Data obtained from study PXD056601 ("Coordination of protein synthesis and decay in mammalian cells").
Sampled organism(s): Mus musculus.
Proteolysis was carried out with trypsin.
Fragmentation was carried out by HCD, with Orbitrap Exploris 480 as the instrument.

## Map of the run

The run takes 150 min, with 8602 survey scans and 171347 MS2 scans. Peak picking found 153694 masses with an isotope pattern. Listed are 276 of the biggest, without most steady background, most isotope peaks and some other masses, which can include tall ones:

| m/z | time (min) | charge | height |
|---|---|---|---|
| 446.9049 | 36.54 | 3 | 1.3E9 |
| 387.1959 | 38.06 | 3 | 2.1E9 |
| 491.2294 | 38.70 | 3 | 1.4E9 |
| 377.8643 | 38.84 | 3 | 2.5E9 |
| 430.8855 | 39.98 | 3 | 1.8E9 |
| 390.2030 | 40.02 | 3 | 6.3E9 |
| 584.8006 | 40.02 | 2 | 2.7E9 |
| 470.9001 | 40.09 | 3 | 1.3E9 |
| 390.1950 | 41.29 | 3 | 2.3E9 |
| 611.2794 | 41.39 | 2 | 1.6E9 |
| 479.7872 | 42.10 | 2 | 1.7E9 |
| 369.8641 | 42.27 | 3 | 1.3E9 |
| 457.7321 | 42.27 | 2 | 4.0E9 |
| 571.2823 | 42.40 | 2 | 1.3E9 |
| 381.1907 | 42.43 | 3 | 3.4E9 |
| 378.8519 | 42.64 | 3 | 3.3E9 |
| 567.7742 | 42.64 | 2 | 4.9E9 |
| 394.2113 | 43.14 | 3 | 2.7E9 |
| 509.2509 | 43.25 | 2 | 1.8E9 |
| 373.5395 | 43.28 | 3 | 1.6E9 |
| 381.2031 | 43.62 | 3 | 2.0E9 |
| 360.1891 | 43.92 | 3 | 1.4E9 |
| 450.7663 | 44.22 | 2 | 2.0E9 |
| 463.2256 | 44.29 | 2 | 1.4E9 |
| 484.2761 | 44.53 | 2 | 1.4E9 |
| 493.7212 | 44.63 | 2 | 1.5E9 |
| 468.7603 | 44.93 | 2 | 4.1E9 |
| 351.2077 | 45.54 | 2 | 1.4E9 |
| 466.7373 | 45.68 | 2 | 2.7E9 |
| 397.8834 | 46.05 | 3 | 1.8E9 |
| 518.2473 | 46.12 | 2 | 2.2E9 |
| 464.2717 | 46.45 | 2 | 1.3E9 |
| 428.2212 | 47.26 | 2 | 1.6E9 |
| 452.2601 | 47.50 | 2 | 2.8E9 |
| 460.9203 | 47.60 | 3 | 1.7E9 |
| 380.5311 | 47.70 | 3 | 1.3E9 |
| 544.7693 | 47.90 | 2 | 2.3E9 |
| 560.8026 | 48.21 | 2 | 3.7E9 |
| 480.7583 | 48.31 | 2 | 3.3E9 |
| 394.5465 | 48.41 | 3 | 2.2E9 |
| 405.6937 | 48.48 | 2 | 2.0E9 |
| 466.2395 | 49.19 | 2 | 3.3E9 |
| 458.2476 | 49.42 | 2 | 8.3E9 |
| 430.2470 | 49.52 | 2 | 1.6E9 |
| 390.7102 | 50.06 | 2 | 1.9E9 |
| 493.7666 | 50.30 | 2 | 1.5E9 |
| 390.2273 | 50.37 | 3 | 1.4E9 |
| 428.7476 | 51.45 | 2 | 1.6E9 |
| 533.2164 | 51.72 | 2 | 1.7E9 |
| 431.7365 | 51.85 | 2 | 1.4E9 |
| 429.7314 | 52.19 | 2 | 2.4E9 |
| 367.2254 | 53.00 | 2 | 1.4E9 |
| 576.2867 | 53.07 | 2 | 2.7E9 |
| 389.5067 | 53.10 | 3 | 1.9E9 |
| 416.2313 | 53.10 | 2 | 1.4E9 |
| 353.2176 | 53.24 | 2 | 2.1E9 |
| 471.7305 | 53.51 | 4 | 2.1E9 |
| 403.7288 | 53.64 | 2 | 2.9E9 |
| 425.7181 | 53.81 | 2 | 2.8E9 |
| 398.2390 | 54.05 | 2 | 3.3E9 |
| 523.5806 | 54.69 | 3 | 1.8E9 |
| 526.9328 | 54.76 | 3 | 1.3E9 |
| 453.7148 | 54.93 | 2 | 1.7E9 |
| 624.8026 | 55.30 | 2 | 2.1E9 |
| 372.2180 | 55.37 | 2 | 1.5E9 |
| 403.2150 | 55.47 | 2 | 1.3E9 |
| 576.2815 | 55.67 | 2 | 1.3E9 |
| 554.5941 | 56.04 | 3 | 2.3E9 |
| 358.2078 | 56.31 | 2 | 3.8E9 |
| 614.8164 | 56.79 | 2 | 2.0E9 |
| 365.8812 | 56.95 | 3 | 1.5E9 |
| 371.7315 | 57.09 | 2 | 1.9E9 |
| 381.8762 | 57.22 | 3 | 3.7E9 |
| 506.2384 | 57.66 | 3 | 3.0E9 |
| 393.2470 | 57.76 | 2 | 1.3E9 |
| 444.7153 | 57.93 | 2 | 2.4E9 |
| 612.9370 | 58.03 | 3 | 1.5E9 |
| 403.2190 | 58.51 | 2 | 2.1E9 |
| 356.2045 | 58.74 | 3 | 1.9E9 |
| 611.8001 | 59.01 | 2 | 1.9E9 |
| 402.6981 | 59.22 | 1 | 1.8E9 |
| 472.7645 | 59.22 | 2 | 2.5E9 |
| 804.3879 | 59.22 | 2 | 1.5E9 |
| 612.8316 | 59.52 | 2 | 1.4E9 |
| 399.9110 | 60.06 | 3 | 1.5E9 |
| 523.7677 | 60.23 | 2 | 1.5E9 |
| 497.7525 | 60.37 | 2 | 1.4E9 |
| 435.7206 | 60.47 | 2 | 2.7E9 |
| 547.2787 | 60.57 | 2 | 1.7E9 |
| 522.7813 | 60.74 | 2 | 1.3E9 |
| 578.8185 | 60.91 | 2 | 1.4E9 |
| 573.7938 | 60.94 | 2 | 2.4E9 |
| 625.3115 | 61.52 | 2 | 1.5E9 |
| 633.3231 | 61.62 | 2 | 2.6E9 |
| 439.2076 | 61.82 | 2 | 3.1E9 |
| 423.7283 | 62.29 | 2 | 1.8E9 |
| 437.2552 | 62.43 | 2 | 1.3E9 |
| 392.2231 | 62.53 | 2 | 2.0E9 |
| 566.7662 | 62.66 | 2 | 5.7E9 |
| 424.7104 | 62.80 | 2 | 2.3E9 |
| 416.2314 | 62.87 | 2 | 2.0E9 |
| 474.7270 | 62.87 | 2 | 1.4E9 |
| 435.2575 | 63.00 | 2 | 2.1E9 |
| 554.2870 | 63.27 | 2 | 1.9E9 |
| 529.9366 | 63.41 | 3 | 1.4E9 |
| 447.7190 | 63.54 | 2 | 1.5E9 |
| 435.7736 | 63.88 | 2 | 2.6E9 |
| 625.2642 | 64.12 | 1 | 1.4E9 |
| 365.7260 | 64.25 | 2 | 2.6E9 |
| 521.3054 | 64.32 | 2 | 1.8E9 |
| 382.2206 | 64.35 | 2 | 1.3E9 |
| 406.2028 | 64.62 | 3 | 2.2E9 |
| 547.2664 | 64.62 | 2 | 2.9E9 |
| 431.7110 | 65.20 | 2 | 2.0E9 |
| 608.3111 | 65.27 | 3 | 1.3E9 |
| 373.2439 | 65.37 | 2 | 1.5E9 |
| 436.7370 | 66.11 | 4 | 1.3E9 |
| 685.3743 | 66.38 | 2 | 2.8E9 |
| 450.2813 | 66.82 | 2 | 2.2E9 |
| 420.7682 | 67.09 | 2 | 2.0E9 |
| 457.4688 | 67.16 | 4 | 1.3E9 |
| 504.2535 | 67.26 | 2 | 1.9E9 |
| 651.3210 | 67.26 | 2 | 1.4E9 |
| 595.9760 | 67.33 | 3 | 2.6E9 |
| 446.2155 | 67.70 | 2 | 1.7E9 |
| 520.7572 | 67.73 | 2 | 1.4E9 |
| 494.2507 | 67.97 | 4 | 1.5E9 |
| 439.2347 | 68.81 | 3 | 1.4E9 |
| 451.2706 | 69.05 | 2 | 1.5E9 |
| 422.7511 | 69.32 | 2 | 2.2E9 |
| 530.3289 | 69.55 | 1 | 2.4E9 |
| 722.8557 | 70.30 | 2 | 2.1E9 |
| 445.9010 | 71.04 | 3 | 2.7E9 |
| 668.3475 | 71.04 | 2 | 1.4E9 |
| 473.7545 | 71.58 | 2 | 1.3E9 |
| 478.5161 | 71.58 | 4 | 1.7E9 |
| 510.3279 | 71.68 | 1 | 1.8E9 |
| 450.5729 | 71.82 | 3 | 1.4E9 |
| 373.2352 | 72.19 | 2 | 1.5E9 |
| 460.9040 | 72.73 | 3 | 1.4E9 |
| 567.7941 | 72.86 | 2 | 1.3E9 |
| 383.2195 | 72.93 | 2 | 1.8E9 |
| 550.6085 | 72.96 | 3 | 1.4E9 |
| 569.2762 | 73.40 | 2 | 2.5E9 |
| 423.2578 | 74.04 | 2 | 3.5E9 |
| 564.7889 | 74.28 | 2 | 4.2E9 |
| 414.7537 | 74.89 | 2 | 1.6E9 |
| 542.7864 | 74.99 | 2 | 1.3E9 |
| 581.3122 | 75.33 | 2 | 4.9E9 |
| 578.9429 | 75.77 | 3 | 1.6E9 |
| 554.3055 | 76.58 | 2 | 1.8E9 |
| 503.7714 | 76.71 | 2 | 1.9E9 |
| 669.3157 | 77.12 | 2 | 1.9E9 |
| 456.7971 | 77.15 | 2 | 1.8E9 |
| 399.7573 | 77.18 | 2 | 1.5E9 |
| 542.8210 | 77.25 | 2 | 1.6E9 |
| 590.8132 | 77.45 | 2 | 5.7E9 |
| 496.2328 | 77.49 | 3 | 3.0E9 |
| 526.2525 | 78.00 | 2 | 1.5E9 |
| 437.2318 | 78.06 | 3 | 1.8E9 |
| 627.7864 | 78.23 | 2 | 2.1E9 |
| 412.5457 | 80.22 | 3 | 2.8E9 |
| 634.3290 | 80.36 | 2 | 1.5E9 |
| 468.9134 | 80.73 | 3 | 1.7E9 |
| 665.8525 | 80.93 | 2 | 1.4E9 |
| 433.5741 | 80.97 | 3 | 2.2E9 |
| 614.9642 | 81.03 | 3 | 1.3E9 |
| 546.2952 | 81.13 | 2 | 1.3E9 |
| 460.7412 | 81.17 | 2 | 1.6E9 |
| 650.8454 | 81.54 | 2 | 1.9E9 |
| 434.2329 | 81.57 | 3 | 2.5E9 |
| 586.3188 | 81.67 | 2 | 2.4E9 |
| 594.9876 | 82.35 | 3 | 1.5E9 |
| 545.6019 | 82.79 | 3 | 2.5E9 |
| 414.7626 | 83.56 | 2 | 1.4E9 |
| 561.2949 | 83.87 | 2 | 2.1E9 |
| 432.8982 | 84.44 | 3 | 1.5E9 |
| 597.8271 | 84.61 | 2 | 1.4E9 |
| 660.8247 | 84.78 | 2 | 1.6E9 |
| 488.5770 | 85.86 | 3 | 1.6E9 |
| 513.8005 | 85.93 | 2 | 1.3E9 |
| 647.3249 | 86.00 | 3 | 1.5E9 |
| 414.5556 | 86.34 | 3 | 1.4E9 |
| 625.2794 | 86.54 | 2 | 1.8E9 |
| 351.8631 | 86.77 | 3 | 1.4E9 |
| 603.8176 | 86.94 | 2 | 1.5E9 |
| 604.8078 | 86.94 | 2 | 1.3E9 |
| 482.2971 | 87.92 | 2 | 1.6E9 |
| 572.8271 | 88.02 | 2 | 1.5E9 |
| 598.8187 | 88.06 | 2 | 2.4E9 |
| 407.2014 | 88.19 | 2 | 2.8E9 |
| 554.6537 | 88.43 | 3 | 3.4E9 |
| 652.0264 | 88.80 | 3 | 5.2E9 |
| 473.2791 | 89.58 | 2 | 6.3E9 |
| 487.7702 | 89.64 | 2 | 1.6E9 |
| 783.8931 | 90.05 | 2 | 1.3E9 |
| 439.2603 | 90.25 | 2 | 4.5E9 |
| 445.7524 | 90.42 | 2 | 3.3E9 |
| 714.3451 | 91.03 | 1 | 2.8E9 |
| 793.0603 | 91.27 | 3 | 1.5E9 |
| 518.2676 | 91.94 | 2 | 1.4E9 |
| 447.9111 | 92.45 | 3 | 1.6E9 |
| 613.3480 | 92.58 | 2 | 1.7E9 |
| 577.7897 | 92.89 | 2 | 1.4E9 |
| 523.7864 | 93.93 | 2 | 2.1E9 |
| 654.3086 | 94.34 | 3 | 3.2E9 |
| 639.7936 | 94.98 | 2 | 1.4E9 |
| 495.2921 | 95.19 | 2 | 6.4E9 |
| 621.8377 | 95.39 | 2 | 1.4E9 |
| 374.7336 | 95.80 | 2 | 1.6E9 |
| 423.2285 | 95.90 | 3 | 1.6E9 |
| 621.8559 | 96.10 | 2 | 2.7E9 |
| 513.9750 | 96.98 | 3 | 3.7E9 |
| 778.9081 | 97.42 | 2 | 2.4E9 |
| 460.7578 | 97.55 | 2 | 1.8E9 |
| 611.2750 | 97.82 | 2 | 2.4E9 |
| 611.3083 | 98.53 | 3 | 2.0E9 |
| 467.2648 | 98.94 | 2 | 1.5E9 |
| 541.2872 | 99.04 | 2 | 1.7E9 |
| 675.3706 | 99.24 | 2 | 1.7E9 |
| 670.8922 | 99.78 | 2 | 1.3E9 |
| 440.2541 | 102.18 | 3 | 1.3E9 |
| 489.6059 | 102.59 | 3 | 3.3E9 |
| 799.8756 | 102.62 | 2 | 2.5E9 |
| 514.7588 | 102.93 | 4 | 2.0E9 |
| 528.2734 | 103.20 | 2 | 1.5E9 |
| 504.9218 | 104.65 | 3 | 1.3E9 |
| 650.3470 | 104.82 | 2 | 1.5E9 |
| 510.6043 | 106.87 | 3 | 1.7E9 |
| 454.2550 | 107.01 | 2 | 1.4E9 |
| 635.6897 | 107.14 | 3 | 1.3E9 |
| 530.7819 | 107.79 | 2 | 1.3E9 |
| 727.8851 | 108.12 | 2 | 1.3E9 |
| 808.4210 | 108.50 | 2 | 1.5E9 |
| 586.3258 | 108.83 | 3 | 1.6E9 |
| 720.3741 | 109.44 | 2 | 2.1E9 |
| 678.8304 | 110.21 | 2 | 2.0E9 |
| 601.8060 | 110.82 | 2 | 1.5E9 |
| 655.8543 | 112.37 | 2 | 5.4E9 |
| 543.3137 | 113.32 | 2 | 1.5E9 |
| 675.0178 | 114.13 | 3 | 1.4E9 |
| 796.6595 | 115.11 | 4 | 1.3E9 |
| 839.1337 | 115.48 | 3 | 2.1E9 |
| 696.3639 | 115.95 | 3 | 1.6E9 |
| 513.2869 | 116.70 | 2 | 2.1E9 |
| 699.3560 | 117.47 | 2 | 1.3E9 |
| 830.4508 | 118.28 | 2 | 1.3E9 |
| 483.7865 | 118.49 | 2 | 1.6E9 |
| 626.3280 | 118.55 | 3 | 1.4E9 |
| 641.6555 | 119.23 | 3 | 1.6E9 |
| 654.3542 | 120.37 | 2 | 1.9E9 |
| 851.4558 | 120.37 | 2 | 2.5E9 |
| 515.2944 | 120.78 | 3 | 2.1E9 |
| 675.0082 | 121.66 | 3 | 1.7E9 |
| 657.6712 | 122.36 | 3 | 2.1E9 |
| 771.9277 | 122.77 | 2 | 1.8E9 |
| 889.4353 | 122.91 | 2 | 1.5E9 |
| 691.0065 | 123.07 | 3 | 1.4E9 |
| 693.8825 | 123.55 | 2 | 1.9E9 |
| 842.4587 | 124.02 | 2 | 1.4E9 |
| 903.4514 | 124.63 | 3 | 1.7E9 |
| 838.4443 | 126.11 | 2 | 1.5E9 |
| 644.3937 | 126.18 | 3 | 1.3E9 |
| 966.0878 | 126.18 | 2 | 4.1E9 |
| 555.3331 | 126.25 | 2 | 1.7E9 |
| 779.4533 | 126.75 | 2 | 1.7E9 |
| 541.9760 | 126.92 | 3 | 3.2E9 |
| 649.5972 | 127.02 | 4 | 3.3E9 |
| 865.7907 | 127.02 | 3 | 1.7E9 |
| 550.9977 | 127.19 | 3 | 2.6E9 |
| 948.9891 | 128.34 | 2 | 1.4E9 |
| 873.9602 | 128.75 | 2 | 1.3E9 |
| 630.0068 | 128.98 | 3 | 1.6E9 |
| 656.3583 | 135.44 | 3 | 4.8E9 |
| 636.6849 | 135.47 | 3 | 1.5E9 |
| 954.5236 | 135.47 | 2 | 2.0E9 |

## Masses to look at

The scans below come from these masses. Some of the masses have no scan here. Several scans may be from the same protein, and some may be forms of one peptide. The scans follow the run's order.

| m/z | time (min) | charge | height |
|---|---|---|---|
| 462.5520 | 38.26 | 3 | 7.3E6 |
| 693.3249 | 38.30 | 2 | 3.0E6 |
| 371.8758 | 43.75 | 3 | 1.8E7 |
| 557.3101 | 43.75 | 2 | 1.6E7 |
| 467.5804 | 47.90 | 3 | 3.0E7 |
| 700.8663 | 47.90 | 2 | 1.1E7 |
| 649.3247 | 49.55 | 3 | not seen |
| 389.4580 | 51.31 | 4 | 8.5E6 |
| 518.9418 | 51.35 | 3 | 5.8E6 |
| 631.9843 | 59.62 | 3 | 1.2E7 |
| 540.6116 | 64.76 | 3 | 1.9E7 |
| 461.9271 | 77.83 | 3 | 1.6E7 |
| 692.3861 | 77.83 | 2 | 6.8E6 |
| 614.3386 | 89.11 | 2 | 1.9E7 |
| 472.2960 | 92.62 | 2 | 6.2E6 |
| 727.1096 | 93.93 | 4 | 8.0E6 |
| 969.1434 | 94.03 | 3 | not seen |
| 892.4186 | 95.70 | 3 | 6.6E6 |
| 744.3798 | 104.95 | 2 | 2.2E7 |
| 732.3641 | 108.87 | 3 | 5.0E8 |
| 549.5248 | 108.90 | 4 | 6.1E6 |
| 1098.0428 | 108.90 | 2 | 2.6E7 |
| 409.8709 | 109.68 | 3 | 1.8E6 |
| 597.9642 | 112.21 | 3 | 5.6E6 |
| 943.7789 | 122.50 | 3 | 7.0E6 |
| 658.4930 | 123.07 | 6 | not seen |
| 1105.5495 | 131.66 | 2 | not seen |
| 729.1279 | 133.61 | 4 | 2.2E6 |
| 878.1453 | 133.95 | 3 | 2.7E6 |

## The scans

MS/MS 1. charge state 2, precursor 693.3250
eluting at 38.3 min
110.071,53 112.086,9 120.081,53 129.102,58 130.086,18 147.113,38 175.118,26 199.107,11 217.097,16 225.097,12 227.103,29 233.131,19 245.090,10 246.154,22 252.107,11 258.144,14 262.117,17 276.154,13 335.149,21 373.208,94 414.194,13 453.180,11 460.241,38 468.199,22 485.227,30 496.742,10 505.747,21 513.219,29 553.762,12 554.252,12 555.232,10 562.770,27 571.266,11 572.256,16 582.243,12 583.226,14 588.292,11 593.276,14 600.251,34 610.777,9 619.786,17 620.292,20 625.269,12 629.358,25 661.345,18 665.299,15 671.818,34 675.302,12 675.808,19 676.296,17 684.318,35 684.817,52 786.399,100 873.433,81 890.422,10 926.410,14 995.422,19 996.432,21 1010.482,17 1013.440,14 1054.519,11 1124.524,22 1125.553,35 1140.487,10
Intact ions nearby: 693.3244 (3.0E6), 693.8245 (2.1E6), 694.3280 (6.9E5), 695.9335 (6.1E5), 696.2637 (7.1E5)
Peak labels:
* 147.113 = y1
* 276.154 = y2
* 373.208 = y3
* 460.241 = y4
* 588.292 = y5
* 786.399 = y7
* 873.433 = y8
* 1010.482 = y9
* 505.747 = y9^2
* 1124.524 = y11
* 562.770 = y11^2
* 619.786 = y12^2
* 262.117 = b2
* 513.219 = b5
* 600.251 = b6
* 926.410 = b9
* 1013.440 = b10
* 129.102 = y1-H2O
* 130.086 = y1-NH3
* 258.144 = y2-H2O
* 571.266 = y5-NH3
* 496.742 = y9-H2O^2
* 553.762 = y11-H2O^2
* 554.252 = y11-NH3^2
* 610.777 = y12-H2O^2
* 245.090 = b2-NH3
* 582.243 = b6-H2O
* 583.226 = b6-NH3
* 995.422 = b10-H2O
* 485.227 = a5
* 572.256 = a6
* 684.318 = p-H2O^2
* 684.817 = p-NH3^2
* 199.107 = internal PT
* 225.097 = internal HS
* 227.103 = internal PE
* 252.107 = internal GGH
* 414.194 = internal SPTQ
* 110.071 = Imm-H
* 120.081 = Imm-F
* 620.292 = y12^2 M+1
* 996.432 = b10-H2O M+1
Peptide matches:
1) FNGGHSPTQSPEK | 99%

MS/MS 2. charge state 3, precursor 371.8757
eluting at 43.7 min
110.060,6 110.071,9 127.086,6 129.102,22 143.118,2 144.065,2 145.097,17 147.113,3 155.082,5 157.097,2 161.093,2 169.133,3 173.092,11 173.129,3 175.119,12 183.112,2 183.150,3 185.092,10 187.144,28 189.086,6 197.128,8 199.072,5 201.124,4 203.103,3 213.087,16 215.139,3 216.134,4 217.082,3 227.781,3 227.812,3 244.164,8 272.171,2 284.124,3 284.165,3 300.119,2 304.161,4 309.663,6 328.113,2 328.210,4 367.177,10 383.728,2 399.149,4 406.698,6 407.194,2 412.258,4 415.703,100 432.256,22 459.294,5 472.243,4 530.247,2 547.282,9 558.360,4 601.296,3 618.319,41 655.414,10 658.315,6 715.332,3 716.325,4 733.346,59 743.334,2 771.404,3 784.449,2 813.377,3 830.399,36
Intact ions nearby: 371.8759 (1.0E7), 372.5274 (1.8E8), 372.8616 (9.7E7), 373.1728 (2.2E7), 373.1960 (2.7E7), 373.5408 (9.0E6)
Peak labels:
* 147.113 = y1
* 244.164 = y2
* 459.294 = y4
* 558.360 = y5
* 655.414 = y6
* 328.210 = y6^2
* 784.449 = y7
* 129.102 = y1-H2O
* 383.728 = y7-H2O^2
* 201.124 = a2
Peptide matches:
1) IDTEPVSKPK | 90%
Further peaks fit a co-eluting peptide: ATLPDADKER (3+), giving b2 173.092, y1 175.119, y2 304.161, y3 432.256, y4 547.282, y5 618.319, y6 733.346, y7 830.399

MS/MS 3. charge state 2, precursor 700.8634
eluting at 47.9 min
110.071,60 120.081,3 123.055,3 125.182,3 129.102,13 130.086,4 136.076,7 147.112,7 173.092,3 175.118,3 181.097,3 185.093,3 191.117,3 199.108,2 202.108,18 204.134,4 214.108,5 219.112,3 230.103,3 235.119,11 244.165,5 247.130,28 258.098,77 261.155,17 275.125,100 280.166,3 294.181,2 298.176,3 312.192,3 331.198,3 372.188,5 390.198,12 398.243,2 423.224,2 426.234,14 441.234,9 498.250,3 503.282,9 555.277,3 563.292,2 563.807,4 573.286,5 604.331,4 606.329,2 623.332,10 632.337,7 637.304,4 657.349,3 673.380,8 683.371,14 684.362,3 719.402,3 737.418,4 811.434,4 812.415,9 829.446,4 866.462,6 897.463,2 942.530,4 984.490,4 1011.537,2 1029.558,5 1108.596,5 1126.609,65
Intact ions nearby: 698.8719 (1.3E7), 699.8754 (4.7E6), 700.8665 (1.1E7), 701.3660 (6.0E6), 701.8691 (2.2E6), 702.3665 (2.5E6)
Peak labels:
* 147.112 = y1
* 204.134 = y2
* 261.155 = y3
* 390.198 = y4
* 503.282 = y5
* 604.331 = y6
* 829.446 = y8
* 942.530 = y9
* 1029.558 = y10
* 1126.609 = y11
* 563.807 = y11^2
* 632.337 = y12^2
* 275.125 = b2
* 1011.537 = b9
* 129.102 = y1-H2O
* 130.086 = y1-NH3
* 372.188 = y4-H2O
* 683.371 = y7-H2O
* 684.362 = y7-NH3
* 811.434 = y8-H2O
* 812.415 = y8-NH3
* 1108.596 = y11-H2O
* 623.332 = y12-H2O^2
* 247.130 = a2
* 181.097 = internal PT-H2O
* 185.093 = internal PS
* 199.108 = internal PT
* 235.119 = internal HP
* 280.166 = internal PSI-H2O
* 294.181 = internal PTL-H2O
* 298.176 = internal PSI
* 312.192 = internal PTL
* 426.234 = internal PSIQ
* 441.234 = internal PTLE
* 555.277 = internal PTLEGG
* 110.071 = Imm-H
Peptide matches:
1) HHPSIQPTLEGGK | 99%

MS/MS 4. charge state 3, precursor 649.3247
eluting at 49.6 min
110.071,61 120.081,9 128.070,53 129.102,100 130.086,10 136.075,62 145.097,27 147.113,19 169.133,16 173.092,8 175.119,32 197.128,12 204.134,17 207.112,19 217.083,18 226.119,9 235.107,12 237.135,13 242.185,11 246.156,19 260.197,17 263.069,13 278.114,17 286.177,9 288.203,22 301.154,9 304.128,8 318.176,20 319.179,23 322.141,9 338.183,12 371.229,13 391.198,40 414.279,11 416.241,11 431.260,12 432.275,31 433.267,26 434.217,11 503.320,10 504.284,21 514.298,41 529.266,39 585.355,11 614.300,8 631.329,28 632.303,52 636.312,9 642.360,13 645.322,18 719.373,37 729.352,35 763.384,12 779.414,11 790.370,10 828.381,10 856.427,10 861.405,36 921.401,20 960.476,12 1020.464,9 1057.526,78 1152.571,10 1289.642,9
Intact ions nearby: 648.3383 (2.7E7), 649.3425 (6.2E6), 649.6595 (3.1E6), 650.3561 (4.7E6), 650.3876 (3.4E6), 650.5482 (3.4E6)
Peak labels:
* 175.119 = y1
* 288.203 = y2
* 514.298 = y4
* 642.360 = y5
* 779.414 = y6
* 1152.571 = y10
* 1289.642 = y11
* 645.322 = y11^2
* 763.384 = y13^2
* 856.427 = y15^2
* 235.107 = b2
* 322.141 = b3
* 636.312 = y11-H2O^2
* 304.128 = b3-H2O
* 207.112 = a2
* 338.183 = internal VHT
* 110.071 = Imm-H
* 136.075 = Imm-Y
Peptide matches:
1) YASVHVHTNASHQPELR | 99%

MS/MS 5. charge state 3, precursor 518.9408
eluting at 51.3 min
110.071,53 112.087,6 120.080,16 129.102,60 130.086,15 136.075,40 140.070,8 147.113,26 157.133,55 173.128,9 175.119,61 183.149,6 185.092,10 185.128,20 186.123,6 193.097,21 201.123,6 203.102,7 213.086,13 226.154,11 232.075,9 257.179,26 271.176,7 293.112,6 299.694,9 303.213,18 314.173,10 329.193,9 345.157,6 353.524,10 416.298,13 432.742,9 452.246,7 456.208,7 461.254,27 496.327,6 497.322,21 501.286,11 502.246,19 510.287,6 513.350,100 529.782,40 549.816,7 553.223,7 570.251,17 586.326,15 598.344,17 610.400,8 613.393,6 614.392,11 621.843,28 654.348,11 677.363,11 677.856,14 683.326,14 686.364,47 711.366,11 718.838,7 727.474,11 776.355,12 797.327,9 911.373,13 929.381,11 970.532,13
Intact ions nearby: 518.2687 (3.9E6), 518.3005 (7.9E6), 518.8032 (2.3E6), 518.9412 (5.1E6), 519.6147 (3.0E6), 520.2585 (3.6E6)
Peak labels:
* 175.119 = y1
* 303.213 = y2
* 416.298 = y3
* 513.350 = y4
* 257.179 = y4^2
* 970.532 = y8
* 549.816 = y9^2
* 598.344 = y10^2
* 929.381 = b8
* 496.327 = y4-NH3
* 654.348 = y11-NH3^2
* 213.086 = b2-H2O
* 797.327 = b7-H2O
* 911.373 = b8-H2O
* 203.102 = a2
* 456.208 = internal PKDD
* 570.251 = internal PKDDN
* 112.087 = Imm-R-NH3
Peptide matches:
1) ETEPKDDNLPIKR | 99%

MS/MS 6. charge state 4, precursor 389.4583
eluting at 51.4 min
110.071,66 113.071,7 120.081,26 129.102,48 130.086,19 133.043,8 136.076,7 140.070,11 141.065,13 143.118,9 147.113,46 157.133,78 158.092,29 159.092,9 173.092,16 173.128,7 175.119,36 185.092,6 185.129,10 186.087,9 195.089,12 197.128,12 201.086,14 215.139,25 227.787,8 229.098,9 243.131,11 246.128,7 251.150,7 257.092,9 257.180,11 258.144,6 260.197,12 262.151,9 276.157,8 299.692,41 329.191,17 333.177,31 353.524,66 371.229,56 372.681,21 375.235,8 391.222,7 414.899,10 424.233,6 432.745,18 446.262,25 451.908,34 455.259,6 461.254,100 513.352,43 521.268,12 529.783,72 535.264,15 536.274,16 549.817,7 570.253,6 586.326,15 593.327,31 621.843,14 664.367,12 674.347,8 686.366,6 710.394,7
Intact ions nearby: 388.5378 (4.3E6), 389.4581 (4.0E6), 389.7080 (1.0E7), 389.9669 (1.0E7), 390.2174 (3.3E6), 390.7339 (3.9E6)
Same neutral mass as scan 5, at another charge and at about the same time. Recurring here: scan 5's y1, y4, y4^2 and y9^2.
Peak labels:
* 175.119 = y1
* 513.352 = y4
* 257.180 = y4^2
* 549.817 = y9^2
* 158.092 = y1-NH3
Peptide matches:
1) ETEPKDDNLPIKR | 90%

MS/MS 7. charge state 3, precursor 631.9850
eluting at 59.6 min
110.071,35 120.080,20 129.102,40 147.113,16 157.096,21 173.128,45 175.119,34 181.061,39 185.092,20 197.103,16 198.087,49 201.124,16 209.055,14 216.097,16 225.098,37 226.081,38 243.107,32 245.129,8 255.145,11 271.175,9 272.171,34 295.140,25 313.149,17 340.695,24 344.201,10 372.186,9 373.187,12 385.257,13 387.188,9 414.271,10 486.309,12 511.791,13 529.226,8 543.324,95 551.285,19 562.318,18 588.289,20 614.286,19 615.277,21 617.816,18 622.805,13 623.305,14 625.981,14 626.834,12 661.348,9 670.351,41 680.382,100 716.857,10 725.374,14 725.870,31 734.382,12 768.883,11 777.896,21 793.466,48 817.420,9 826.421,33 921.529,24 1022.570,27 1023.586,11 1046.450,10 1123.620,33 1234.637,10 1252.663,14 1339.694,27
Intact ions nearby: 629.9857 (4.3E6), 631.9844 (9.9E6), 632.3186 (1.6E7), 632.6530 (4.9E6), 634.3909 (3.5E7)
Peak labels:
* 175.119 = y1
* 272.171 = y2
* 385.257 = y3
* 543.324 = y5
* 680.382 = y6
* 340.695 = y6^2
* 793.466 = y7
* 921.529 = y8
* 1022.570 = y9
* 511.791 = y9^2
* 1123.620 = y10
* 562.318 = y10^2
* 1252.663 = y11
* 626.834 = y11^2
* 1339.694 = y12
* 670.351 = y12^2
* 734.382 = y13^2
* 777.896 = y14^2
* 826.421 = y15^2
* 551.285 = y15^3
* 243.107 = b2
* 255.145 = y2-NH3
* 661.348 = y12-H2O^2
* 725.374 = y13-H2O^2
* 725.870 = y13-NH3^2
* 768.883 = y14-H2O^2
* 817.420 = y15-H2O^2
* 225.098 = b2-H2O
* 226.081 = b2-NH3
* 625.981 = p-H2O^3
* 157.096 = internal PS-CO
* 185.092 = internal PS
* 198.087 = internal SQ-H2O
* 216.097 = internal SQ
* 295.140 = internal PSQ-H2O
* 313.149 = internal PSQ
* 529.226 = internal PSQSE
* 110.071 = Imm-H
Peptide matches:
1) QNPSQSETTQLHGTLPR | 95%
2) QNPSQSETTQLHGTIPR | 5%
The I/L forms fit the peaks equally well.

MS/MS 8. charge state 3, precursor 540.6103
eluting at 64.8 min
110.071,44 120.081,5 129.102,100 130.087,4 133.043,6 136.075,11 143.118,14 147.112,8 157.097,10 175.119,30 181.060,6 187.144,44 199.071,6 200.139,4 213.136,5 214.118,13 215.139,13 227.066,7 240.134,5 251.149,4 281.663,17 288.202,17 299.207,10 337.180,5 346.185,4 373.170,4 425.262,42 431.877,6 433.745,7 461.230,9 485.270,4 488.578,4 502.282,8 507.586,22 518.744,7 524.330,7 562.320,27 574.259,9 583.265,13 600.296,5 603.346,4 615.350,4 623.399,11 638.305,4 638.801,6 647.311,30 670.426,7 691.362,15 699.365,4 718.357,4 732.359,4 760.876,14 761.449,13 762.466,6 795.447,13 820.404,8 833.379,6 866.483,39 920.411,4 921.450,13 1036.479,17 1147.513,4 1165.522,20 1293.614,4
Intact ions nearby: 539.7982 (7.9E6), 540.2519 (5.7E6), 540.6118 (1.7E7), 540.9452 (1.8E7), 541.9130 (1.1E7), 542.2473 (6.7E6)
Peak labels:
* 147.112 = y1
* 761.449 = y6
* 129.102 = y1-H2O
* 130.087 = y1-NH3
* 227.066 = b2-H2O
* 120.081 = Imm-F
Peptide matches:
1) EDDSGNLKPLEFKK | 60%
2) none of these | 40%
Further peaks fit a co-eluting peptide: TLAGDVHIVR (2+), giving y1 175.119, b2 215.139, y4 524.330, y5 623.399, y7 795.447, y8 866.483

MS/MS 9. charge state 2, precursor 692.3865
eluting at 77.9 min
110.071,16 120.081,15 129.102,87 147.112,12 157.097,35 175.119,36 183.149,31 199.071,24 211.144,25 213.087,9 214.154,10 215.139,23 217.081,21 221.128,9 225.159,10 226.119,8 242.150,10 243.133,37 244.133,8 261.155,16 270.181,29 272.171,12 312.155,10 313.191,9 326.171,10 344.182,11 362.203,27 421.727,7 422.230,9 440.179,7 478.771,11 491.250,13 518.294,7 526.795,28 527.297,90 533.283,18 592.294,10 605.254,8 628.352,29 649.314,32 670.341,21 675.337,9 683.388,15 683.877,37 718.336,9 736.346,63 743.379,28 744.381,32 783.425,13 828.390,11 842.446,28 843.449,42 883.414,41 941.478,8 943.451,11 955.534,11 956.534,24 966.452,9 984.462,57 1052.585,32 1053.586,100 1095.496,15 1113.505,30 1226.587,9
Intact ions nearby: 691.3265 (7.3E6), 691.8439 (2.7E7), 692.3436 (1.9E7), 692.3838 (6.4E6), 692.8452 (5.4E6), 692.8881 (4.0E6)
Peak labels:
* 175.119 = y1
* 628.352 = y11^2
* 242.150 = b2
* 313.191 = b3
* 828.390 = y7-NH3
* 941.478 = y8-NH3
* 1053.586 = y9-H2O
* 527.297 = y9-H2O^2
* 214.154 = a2
* 683.388 = p-H2O^2
* 683.877 = p-NH3^2
Peptide matches:
1) QLALIGDDINRR | 90%

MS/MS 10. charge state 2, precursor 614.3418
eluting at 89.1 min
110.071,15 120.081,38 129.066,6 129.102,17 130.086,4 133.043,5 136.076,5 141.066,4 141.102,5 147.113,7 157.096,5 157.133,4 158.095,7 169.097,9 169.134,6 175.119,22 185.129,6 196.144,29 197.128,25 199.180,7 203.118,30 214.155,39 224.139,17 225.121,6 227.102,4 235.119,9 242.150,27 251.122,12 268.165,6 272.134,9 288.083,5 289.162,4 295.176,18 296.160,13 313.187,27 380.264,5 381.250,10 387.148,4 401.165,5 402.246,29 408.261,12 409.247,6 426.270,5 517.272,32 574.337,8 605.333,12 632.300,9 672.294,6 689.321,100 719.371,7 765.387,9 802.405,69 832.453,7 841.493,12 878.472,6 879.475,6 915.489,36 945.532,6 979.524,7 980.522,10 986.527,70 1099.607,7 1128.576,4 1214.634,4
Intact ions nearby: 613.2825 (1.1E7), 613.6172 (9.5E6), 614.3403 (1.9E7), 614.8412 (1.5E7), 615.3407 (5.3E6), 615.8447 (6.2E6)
Compared with scan 9, this peptide measures about 156.09 Da lighter. Recurring here: scan 9's b2, b3 and y1.
Peak labels:
* 175.119 = y1
* 289.162 = y2
* 402.246 = y3
* 517.272 = y4
* 632.300 = y5
* 689.321 = y6
* 802.405 = y7
* 915.489 = y8
* 986.527 = y9
* 1099.607 = y10
* 242.150 = b2
* 313.187 = b3
* 426.270 = b4
* 158.095 = y1-NH3
* 272.134 = y2-NH3
* 672.294 = y6-NH3
* 224.139 = b2-H2O
* 225.121 = b2-NH3
* 295.176 = b3-H2O
* 296.160 = b3-NH3
* 408.261 = b4-H2O
* 409.247 = b4-NH3
* 214.155 = a2
* 605.333 = p-H2O^2
* 157.133 = internal LA-CO
* 185.129 = internal LA
* 288.083 = internal GDD
* 401.165 = internal IGDD
Peptide matches:
1) QLALIGDDINR | 90%

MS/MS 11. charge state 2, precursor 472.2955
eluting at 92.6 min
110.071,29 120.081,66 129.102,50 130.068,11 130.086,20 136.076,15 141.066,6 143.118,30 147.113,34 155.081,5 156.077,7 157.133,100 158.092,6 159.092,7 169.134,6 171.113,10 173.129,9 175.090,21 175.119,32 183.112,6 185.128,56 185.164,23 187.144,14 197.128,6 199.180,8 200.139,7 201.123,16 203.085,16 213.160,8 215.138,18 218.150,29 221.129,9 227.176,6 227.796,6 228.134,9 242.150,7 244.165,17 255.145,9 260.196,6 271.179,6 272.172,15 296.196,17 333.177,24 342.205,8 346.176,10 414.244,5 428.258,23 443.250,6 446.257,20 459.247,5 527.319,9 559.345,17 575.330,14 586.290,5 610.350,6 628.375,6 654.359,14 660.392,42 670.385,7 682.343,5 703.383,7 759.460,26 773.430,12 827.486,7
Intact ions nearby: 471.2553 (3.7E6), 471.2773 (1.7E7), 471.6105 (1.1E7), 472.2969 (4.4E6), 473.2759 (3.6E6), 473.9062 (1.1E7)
Peak labels:
* 147.113 = y1
* 218.150 = y2
* 333.177 = y3
* 446.257 = y4
* 559.345 = y5
* 660.392 = y6
* 759.460 = y7
* 185.128 = b2
* 129.102 = y1-H2O
* 130.086 = y1-NH3
* 200.139 = y2-H2O
* 201.123 = y2-NH3
* 157.133 = a2
* 443.250 = internal TLLD
Peptide matches:
1) ALVTLLDAK | 99%

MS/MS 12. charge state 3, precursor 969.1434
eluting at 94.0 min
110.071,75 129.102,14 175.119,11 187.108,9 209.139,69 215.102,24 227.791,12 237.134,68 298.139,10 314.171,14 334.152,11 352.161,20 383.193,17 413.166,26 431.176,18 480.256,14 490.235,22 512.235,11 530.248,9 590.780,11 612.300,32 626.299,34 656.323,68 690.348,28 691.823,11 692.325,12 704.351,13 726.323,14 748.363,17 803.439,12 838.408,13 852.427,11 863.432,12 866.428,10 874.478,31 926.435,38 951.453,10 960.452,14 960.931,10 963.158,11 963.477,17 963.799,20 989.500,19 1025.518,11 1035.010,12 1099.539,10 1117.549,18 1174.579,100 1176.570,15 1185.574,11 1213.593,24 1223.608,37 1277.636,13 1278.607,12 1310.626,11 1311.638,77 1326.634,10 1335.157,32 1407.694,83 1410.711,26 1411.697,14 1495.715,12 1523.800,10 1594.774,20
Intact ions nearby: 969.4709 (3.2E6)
Peak labels:
* 175.119 = y1
* 490.235 = y5
* 690.348 = y7
* 803.439 = y8
* 874.478 = y9
* 989.500 = y10
* 1117.549 = y11
* 1174.579 = y12
* 1311.638 = y13
* 656.323 = y13^2
* 1410.711 = y14
* 1523.800 = y15
* 863.432 = y17^2
* 1213.593 = y25^2
* 1277.636 = y26^2
* 1335.157 = y27^2
* 237.134 = b2
* 352.161 = b3
* 480.256 = b4
* 838.408 = b8
* 590.780 = b12^2
* 626.299 = b13^2
* 691.823 = b14^2
* 1495.715 = b15
* 748.363 = b15^2
* 1594.774 = b16
* 866.428 = b17^2
* 1099.539 = y11-H2O
* 1025.518 = y21-H2O^2
* 1176.570 = y24-NH3^2
* 1326.634 = y27-NH3^2
* 334.152 = b3-H2O
* 692.325 = b7-NH3
* 209.139 = a2
* 963.158 = p-H2O^3
* 963.477 = p-NH3^3
* 187.108 = internal VS
* 215.102 = internal VD
* 110.071 = Imm-H
Peptide matches:
1) HVDKGTAEGAVDAMLVHGQDAITVSNGGR | 99%

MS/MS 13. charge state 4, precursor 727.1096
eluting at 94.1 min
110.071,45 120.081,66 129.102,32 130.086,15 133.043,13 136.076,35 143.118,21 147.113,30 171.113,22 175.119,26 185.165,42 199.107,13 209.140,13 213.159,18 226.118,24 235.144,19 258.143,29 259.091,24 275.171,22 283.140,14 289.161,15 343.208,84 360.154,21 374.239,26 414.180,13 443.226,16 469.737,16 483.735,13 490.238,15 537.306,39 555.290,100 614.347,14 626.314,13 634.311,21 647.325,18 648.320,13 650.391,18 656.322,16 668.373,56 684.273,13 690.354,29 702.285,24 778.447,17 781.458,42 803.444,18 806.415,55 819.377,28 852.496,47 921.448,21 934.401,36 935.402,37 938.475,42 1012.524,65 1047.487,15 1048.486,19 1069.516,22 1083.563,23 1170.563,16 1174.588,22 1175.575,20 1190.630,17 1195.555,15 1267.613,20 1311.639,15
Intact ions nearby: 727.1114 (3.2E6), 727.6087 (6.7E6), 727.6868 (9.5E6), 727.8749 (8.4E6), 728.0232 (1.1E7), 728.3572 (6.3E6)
The same neutral mass as scan 12, in a different charge state and at about the same time. Recurring here: scan 12's y1, y5, y7, y8, y12, y13 and y13^2.
Peak labels:
* 175.119 = y1
* 289.161 = y3
* 490.238 = y5
* 690.354 = y7
* 803.444 = y8
* 1174.588 = y12
* 1311.639 = y13
* 656.322 = y13^2
* 647.325 = y19^3
* 483.735 = b10^2
* 1048.486 = b11-NH3
* 209.140 = a2
* 110.071 = Imm-H
Peptide matches:
1) HVDKGTAEGAVDAMLVHGQDAITVSNGGR | 90%
Further peaks fit a co-eluting peptide: GLSNAC[+57.0215]ALLPDPAR (2+), giving b2 171.113, b3 258.143, y3 343.208, b5 443.226, y5 555.290, y6 668.373, y7 781.458, y8 852.496, y9 1012.524, y10 1083.563

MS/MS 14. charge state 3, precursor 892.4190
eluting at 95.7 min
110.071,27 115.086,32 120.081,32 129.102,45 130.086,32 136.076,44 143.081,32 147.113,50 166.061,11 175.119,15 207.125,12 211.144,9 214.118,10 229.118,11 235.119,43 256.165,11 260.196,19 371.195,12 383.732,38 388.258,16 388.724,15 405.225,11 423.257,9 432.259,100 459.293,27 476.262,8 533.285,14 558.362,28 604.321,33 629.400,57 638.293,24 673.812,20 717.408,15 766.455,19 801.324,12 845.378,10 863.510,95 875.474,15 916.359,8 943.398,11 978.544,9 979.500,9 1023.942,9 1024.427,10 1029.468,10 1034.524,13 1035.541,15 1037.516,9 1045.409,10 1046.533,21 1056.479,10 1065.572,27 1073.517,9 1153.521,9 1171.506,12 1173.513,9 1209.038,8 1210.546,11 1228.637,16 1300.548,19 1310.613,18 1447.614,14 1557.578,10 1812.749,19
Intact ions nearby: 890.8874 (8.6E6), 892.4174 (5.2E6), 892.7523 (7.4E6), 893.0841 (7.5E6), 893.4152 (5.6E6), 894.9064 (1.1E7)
Peak labels:
* 147.113 = y1
* 260.196 = y2
* 388.258 = y4
* 459.293 = y5
* 558.362 = y6
* 629.400 = y7
* 766.455 = y8
* 383.732 = y8^2
* 863.510 = y9
* 432.259 = y9^2
* 978.544 = y10
* 1065.572 = y11
* 533.285 = y11^2
* 1228.637 = y12
* 1210.546 = y22^2
* 143.081 = b2
* 256.165 = b3
* 371.195 = b4
* 943.398 = b9
* 1056.479 = b10
* 1171.506 = b11
* 1300.548 = b12
* 1447.614 = b13
* 1812.749 = b16
* 1023.942 = b18^2
* 129.102 = y1-H2O
* 130.086 = y1-NH3
* 115.086 = a2
* 207.125 = internal PH-CO
* 229.118 = internal LD
* 235.119 = internal PH
* 405.225 = internal PHAV
* 476.262 = internal PHAVA
* 110.071 = Imm-H
* 120.081 = Imm-F
* 136.076 = Imm-Y
Peptide matches:
1) AALDC[+57.0215]STSHLDEFYSDPHAVAGALK | 99%

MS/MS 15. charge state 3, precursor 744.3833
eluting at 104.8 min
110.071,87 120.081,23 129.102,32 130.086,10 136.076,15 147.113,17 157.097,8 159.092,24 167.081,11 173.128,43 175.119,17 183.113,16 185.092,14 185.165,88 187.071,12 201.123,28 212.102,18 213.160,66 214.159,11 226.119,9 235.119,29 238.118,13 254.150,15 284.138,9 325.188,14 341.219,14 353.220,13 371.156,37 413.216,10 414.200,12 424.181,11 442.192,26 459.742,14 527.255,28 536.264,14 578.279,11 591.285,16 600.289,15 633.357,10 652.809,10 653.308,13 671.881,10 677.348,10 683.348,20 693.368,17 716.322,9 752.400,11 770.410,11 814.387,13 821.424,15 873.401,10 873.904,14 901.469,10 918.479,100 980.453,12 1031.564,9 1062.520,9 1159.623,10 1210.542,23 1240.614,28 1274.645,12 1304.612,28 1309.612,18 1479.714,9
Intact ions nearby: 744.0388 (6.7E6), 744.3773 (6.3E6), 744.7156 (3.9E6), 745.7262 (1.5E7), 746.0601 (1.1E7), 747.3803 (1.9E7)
Peak labels:
* 175.119 = y1
* 578.279 = y4
* 677.348 = y5
* 980.453 = y8
* 1210.542 = y10
* 1309.612 = y11
* 1479.714 = y13
* 201.123 = b2
* 901.469 = y16-H2O^2
* 183.113 = b2-H2O
* 173.128 = a2
* 325.188 = internal LNP
* 341.219 = internal NLL
* 110.071 = Imm-H
Peptide matches:
1) SLNPNLLAVVTESTDVHHER | 90%
Further peaks fit a co-eluting peptide: HPWIVHWDQLPQYQLNR (3+), giving b2 235.119, y5 693.368, b6 770.410, y6 821.424, y7 918.479, y8 1031.564, y9 1159.623, y10 1274.645

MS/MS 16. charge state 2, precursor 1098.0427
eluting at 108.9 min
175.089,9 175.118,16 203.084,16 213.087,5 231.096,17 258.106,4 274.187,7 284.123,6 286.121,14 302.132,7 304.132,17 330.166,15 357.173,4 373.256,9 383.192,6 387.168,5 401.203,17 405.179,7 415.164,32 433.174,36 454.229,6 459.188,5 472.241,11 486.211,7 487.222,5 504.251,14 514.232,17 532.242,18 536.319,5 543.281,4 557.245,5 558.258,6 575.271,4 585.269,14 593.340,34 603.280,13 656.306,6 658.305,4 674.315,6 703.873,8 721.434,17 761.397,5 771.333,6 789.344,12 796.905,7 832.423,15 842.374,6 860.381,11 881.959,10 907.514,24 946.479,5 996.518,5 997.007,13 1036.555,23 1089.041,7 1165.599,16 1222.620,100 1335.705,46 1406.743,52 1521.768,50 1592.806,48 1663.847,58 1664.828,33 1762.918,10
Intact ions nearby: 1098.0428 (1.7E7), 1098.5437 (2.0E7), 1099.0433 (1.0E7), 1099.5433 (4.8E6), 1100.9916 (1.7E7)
Peak labels:
* 175.118 = y1
* 274.187 = y2
* 373.256 = y3
* 536.319 = y4
* 593.340 = y5
* 721.434 = y6
* 907.514 = y7
* 1036.555 = y8
* 1165.599 = y9
* 1222.620 = y10
* 1335.705 = y11
* 1406.743 = y12
* 703.873 = y12^2
* 1521.768 = y13
* 1592.806 = y14
* 796.905 = y14^2
* 1663.847 = y15
* 832.423 = y15^2
* 1762.918 = y16
* 881.959 = y16^2
* 946.479 = y17^2
* 997.007 = y18^2
* 203.084 = b2
* 304.132 = b3
* 433.174 = b4
* 532.242 = b5
* 603.280 = b6
* 674.315 = b7
* 789.344 = b8
* 860.381 = b9
* 286.121 = b3-H2O
* 415.164 = b4-H2O
* 514.232 = b5-H2O
* 585.269 = b6-H2O
* 656.306 = b7-H2O
* 771.333 = b8-H2O
* 842.374 = b9-H2O
* 175.089 = a2
* 405.179 = a4
* 504.251 = a5
* 1089.041 = p-H2O^2
* 213.087 = internal TE-H2O
* 231.096 = internal TE
* 258.106 = internal AAD
* 284.123 = internal ATE-H2O
* 302.132 = internal ATE
* 330.166 = internal TEV
* 357.173 = internal VAAD
* 401.203 = internal ATEV
Peptide matches:
1) MATEVAADALGEEWKGYVVR | 99%

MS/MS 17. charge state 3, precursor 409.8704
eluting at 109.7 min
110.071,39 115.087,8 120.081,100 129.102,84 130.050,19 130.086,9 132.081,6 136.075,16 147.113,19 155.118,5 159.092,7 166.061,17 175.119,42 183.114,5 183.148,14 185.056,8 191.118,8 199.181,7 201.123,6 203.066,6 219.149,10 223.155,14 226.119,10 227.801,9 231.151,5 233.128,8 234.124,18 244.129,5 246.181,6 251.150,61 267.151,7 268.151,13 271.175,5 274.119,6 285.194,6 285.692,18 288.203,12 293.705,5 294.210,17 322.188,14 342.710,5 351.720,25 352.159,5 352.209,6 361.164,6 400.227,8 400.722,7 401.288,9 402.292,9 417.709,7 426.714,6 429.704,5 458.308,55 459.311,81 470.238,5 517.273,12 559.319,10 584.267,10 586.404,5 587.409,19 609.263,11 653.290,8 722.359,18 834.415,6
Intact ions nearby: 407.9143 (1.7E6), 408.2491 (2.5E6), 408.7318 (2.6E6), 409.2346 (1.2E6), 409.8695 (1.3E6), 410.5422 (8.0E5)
Peak labels: no assignments
Peptide matches: no reliable match

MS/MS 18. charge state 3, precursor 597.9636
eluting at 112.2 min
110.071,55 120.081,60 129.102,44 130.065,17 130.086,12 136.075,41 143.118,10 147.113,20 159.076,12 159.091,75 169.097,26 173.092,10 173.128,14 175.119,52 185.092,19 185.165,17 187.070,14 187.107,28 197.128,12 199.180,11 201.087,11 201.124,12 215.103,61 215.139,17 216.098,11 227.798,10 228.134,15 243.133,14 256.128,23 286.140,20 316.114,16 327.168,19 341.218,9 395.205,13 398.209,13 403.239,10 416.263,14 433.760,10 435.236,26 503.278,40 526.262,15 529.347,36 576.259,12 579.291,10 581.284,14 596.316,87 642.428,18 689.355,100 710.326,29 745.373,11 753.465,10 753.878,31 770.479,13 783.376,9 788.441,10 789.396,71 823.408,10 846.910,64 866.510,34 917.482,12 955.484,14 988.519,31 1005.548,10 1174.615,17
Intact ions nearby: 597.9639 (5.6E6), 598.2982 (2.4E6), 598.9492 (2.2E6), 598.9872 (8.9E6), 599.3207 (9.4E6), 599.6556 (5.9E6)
Peak labels:
* 175.119 = y1
* 435.236 = y3
* 403.239 = y6^2
* 1005.548 = y8
* 503.278 = y8^2
* 596.316 = y9^2
* 689.355 = y10^2
* 753.878 = y11^2
* 789.396 = y12^2
* 846.910 = y13^2
* 215.103 = b2
* 286.140 = b3
* 788.441 = y6-NH3
* 917.482 = y7-NH3
* 988.519 = y8-NH3
* 187.107 = a2
* 159.076 = internal DA-CO
* 173.092 = internal AE-CO
* 187.070 = internal DA
* 197.128 = internal TL-H2O
* 201.087 = internal AE
* 215.139 = internal TL
* 316.114 = internal DAE
* 136.075 = Imm-Y
* 159.091 = Imm-W
Peptide matches:
1) VDAEWWAETLRPYR | 99%

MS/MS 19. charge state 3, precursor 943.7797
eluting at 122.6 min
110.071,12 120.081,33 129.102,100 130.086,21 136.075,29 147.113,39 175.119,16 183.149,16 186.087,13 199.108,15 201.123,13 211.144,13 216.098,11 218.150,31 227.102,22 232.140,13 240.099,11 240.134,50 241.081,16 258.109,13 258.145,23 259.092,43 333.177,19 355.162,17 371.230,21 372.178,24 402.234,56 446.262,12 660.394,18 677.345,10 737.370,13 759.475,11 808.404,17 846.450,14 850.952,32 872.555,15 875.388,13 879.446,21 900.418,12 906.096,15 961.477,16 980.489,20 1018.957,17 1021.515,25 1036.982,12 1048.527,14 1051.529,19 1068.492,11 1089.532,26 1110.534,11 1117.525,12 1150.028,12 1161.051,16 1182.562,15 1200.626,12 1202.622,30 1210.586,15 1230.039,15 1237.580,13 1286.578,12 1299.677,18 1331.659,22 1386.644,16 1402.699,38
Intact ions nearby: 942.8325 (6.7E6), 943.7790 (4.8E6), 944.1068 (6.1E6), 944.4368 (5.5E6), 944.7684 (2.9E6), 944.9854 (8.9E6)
Relative to scan 11, this peptide measures about 1885.74 Da heavier. Recurring here: scan 11's y1, y2, y3, y4 and y6.
Peak labels:
* 147.113 = y1
* 218.150 = y2
* 333.177 = y3
* 446.262 = y4
* 660.394 = y6
* 872.555 = y8
* 906.096 = y23^3
* 211.144 = b2
* 129.102 = y1-H2O
* 130.086 = y1-NH3
* 201.123 = y2-NH3
* 371.230 = y7-H2O^2
* 183.149 = a2
Peptide matches:
1) LPEQEEEEEEEEEEKALVTLLDAK | 90%

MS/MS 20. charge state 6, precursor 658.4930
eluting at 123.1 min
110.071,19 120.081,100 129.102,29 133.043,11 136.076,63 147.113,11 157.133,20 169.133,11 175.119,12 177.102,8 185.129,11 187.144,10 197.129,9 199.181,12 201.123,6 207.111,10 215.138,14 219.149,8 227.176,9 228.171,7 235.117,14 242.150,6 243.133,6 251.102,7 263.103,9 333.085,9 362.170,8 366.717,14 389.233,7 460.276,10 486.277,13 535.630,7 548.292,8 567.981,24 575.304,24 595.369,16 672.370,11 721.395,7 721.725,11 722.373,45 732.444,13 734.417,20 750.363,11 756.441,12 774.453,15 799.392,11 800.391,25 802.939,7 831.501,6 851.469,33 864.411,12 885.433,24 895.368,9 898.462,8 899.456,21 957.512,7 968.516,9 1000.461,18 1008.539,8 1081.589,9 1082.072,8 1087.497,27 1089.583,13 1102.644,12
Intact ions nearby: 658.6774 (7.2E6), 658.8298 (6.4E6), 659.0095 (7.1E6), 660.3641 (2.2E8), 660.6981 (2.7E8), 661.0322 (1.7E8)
Peak labels:
* 175.119 = y1
* 595.369 = y5
* 366.717 = y6^2
* 831.501 = y7
* 1102.644 = y10
* 734.417 = y13^2
* 802.939 = y14^2
* 535.630 = y14^3
* 851.469 = y15^2
* 567.981 = y15^3
* 672.370 = y18^3
* 1081.589 = y19^2
* 721.395 = y19^3
* 243.133 = b2
* 895.368 = b8
* 215.138 = a2
* 333.085 = internal C[+57.0215]DG
* 362.170 = internal FDV
* 110.071 = Imm-H
* 120.081 = Imm-F
* 133.043 = Imm-C(cam)
* 136.076 = Imm-Y
* 721.725 = y19^3 M+1
Peptide matches:
1) ELTGSEDYLLLAC[+57.0215]DGFFDVVPHHEVTGLVHGHLLR | 90%

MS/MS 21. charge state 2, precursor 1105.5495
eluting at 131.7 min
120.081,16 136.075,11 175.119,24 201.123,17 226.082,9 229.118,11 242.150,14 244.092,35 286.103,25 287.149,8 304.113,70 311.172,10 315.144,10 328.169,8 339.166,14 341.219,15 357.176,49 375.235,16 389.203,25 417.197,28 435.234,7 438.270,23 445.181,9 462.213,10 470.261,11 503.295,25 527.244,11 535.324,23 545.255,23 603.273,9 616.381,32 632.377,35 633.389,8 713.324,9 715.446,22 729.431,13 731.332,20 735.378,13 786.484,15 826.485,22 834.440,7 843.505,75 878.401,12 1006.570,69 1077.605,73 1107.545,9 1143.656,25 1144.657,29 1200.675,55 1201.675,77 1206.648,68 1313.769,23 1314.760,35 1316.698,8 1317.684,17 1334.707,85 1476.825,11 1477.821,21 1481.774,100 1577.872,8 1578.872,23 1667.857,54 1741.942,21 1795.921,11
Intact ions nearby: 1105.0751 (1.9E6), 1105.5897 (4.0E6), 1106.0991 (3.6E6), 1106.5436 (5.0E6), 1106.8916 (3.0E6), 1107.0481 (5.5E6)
Peak labels: no assignments
Peptide matches: not identified
A peptide near this m/z would explain some peaks: ENLIYTYIGPVLVSVNPYR (2+), giving y1 175.119, b2 244.092, b3 357.176, y3 435.234, b4 470.261, y6 735.378, y10 1143.656, y11 1200.675, y13 1476.825, y14 1577.872

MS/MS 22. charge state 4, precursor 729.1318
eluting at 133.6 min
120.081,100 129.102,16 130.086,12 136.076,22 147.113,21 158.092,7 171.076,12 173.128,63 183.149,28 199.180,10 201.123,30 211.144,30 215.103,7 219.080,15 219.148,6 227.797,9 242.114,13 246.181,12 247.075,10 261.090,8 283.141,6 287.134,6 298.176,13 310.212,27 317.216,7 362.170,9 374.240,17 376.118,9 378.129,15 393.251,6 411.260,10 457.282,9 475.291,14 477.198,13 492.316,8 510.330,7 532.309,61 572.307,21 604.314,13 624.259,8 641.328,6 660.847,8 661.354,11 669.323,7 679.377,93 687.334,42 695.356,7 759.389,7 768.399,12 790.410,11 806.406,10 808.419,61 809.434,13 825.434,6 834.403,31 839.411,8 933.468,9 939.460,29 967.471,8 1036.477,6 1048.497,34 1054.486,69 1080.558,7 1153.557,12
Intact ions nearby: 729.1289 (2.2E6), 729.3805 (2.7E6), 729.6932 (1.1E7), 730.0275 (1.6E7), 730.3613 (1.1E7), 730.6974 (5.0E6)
Peak labels:
* 147.113 = y1
* 839.411 = y7
* 967.471 = y8
* 1080.558 = y9
* 661.354 = y11^2
* 283.141 = b3
* 129.102 = y1-H2O
* 130.086 = y1-NH3
* 158.092 = a2
* 120.081 = Imm-F
Peptide matches:
1) NAPPSFAVAVTHEAISQLLQTDLSEFK | 60%
2) none of these | 40%
Further peaks fit a co-eluting peptide: SLPIVFDDFVDMEFGTGAVK (3+), giving b2 201.123, y2 246.181, b3 298.176, y3 317.216, y4 374.240, b4 411.260, y5 475.291, b5 510.330, y6 532.309, y7 679.377, y8 808.419, y9 939.460, y10 1054.486, y11 1153.557

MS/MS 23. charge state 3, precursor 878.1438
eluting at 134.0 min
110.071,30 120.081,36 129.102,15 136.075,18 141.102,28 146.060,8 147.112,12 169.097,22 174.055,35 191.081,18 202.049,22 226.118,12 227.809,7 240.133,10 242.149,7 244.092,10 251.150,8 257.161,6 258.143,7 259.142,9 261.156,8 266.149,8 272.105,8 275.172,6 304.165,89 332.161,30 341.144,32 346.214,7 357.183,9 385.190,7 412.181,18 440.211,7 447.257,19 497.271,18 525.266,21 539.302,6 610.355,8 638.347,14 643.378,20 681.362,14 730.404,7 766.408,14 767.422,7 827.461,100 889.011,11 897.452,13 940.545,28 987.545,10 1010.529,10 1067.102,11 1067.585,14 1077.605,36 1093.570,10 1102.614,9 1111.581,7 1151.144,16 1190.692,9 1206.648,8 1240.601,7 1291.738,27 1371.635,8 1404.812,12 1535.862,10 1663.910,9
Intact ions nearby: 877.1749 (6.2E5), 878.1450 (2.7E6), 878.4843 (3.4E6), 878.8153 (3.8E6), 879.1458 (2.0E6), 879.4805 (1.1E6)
Peak labels:
* 147.112 = y1
* 261.156 = y2
* 1151.144 = b20^2
* 129.102 = y1-H2O
* 110.071 = Imm-H
Peptide matches:
1) AEIINHLADLLTDQREEILLANK | 35%
2) none of these | 65%

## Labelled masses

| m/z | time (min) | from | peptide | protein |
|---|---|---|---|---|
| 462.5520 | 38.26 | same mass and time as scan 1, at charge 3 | FNGGHSPTQSPEK | Cd2ap |
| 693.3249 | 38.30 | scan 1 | FNGGHSPTQSPEK | Cd2ap |
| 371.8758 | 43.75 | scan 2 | IDTEPVSKPK | Cd2ap |
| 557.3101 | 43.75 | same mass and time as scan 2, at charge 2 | IDTEPVSKPK | Cd2ap |
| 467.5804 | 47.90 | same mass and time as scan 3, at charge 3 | HHPSIQPTLEGGK | Etfdh |
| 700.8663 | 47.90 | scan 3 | HHPSIQPTLEGGK | Etfdh |
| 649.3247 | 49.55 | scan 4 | YASVHVHTNASHQPELR | Ppm1f |
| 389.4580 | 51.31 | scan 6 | ETEPKDDNLPIKR | Cd2ap |
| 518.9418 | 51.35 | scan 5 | ETEPKDDNLPIKR | Cd2ap |
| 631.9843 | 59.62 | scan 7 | QNPSQSETTQLHGTLPR | Arhgap17 |
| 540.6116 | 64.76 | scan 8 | EDDSGNLKPLEFKK (uncertain) | Cd2ap, if the peptide is right |
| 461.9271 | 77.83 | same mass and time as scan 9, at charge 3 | QLALIGDDINRR | Bak1 |
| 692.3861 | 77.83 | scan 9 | QLALIGDDINRR | Bak1 |
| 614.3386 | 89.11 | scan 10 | QLALIGDDINR | Bak1 |
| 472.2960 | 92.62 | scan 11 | ALVTLLDAK | Ppm1f |
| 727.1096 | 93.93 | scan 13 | HVDKGTAEGAVDAMLVHGQDAITVSNGGR | Emc1 |
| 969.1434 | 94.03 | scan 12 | HVDKGTAEGAVDAMLVHGQDAITVSNGGR | Emc1 |
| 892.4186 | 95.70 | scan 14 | AALDC[+57.0215]STSHLDEFYSDPHAVAGALK | Arhgap17 |
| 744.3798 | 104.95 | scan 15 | SLNPNLLAVVTESTDVHHER | Emc1 |
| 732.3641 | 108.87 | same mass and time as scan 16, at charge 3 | MATEVAADALGEEWKGYVVR | Rps6 |
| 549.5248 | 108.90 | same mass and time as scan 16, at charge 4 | MATEVAADALGEEWKGYVVR | Rps6 |
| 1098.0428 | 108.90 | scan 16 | MATEVAADALGEEWKGYVVR | Rps6 |
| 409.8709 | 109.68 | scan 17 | unassigned | - |
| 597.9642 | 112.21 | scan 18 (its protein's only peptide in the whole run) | VDAEWWAETLRPYR | Xpc (rests on one peptide) |
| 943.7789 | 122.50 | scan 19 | LPEQEEEEEEEEEEKALVTLLDAK | Ppm1f |
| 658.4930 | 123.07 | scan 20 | ELTGSEDYLLLAC[+57.0215]DGFFDVVPHHEVTGLVHGHLLR | Ppm1f |
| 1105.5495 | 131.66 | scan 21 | unassigned | - |
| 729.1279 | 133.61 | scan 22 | NAPPSFAVAVTHEAISQLLQTDLSEFK (uncertain) | Ppm1f, if the peptide is right |
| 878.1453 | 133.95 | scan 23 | AEIINHLADLLTDQREEILLANK (only a guess) | - |

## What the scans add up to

- Scans 1, 2, 5 and 6: 3 peptides of CD2-associated protein (Cd2ap, Q9JLQ0). These scans cover residues 60-72, 437-446 and 505-517 of its 637 residues. Scan 8 may belong here too.
- Scans 4, 11, 19 and 20: 4 peptides of Protein phosphatase 1F (Ppm1f, Q8CGA0). These scans cover residues 97-120, 205-221 and 344-378 of its 452 residues. Scan 22 may belong here too.
- Scans 7 and 14: 2 peptides of Rho GTPase-activating protein 17 (Arhgap17, Q3UIA2). These scans cover residues 301-325 and 746-762 of its 846 residues.
- Scans 9 and 10: 2 peptides of Bcl-2 homologous antagonist/killer (Bak1, O08734). These scans cover residues 75-86 of its 209 residues.
- Scans 12, 13 and 15: 2 peptides of ER membrane protein complex subunit 1 (Emc1, Q8C7X2). These scans cover residues 78-106 and 739-758 of its 997 residues.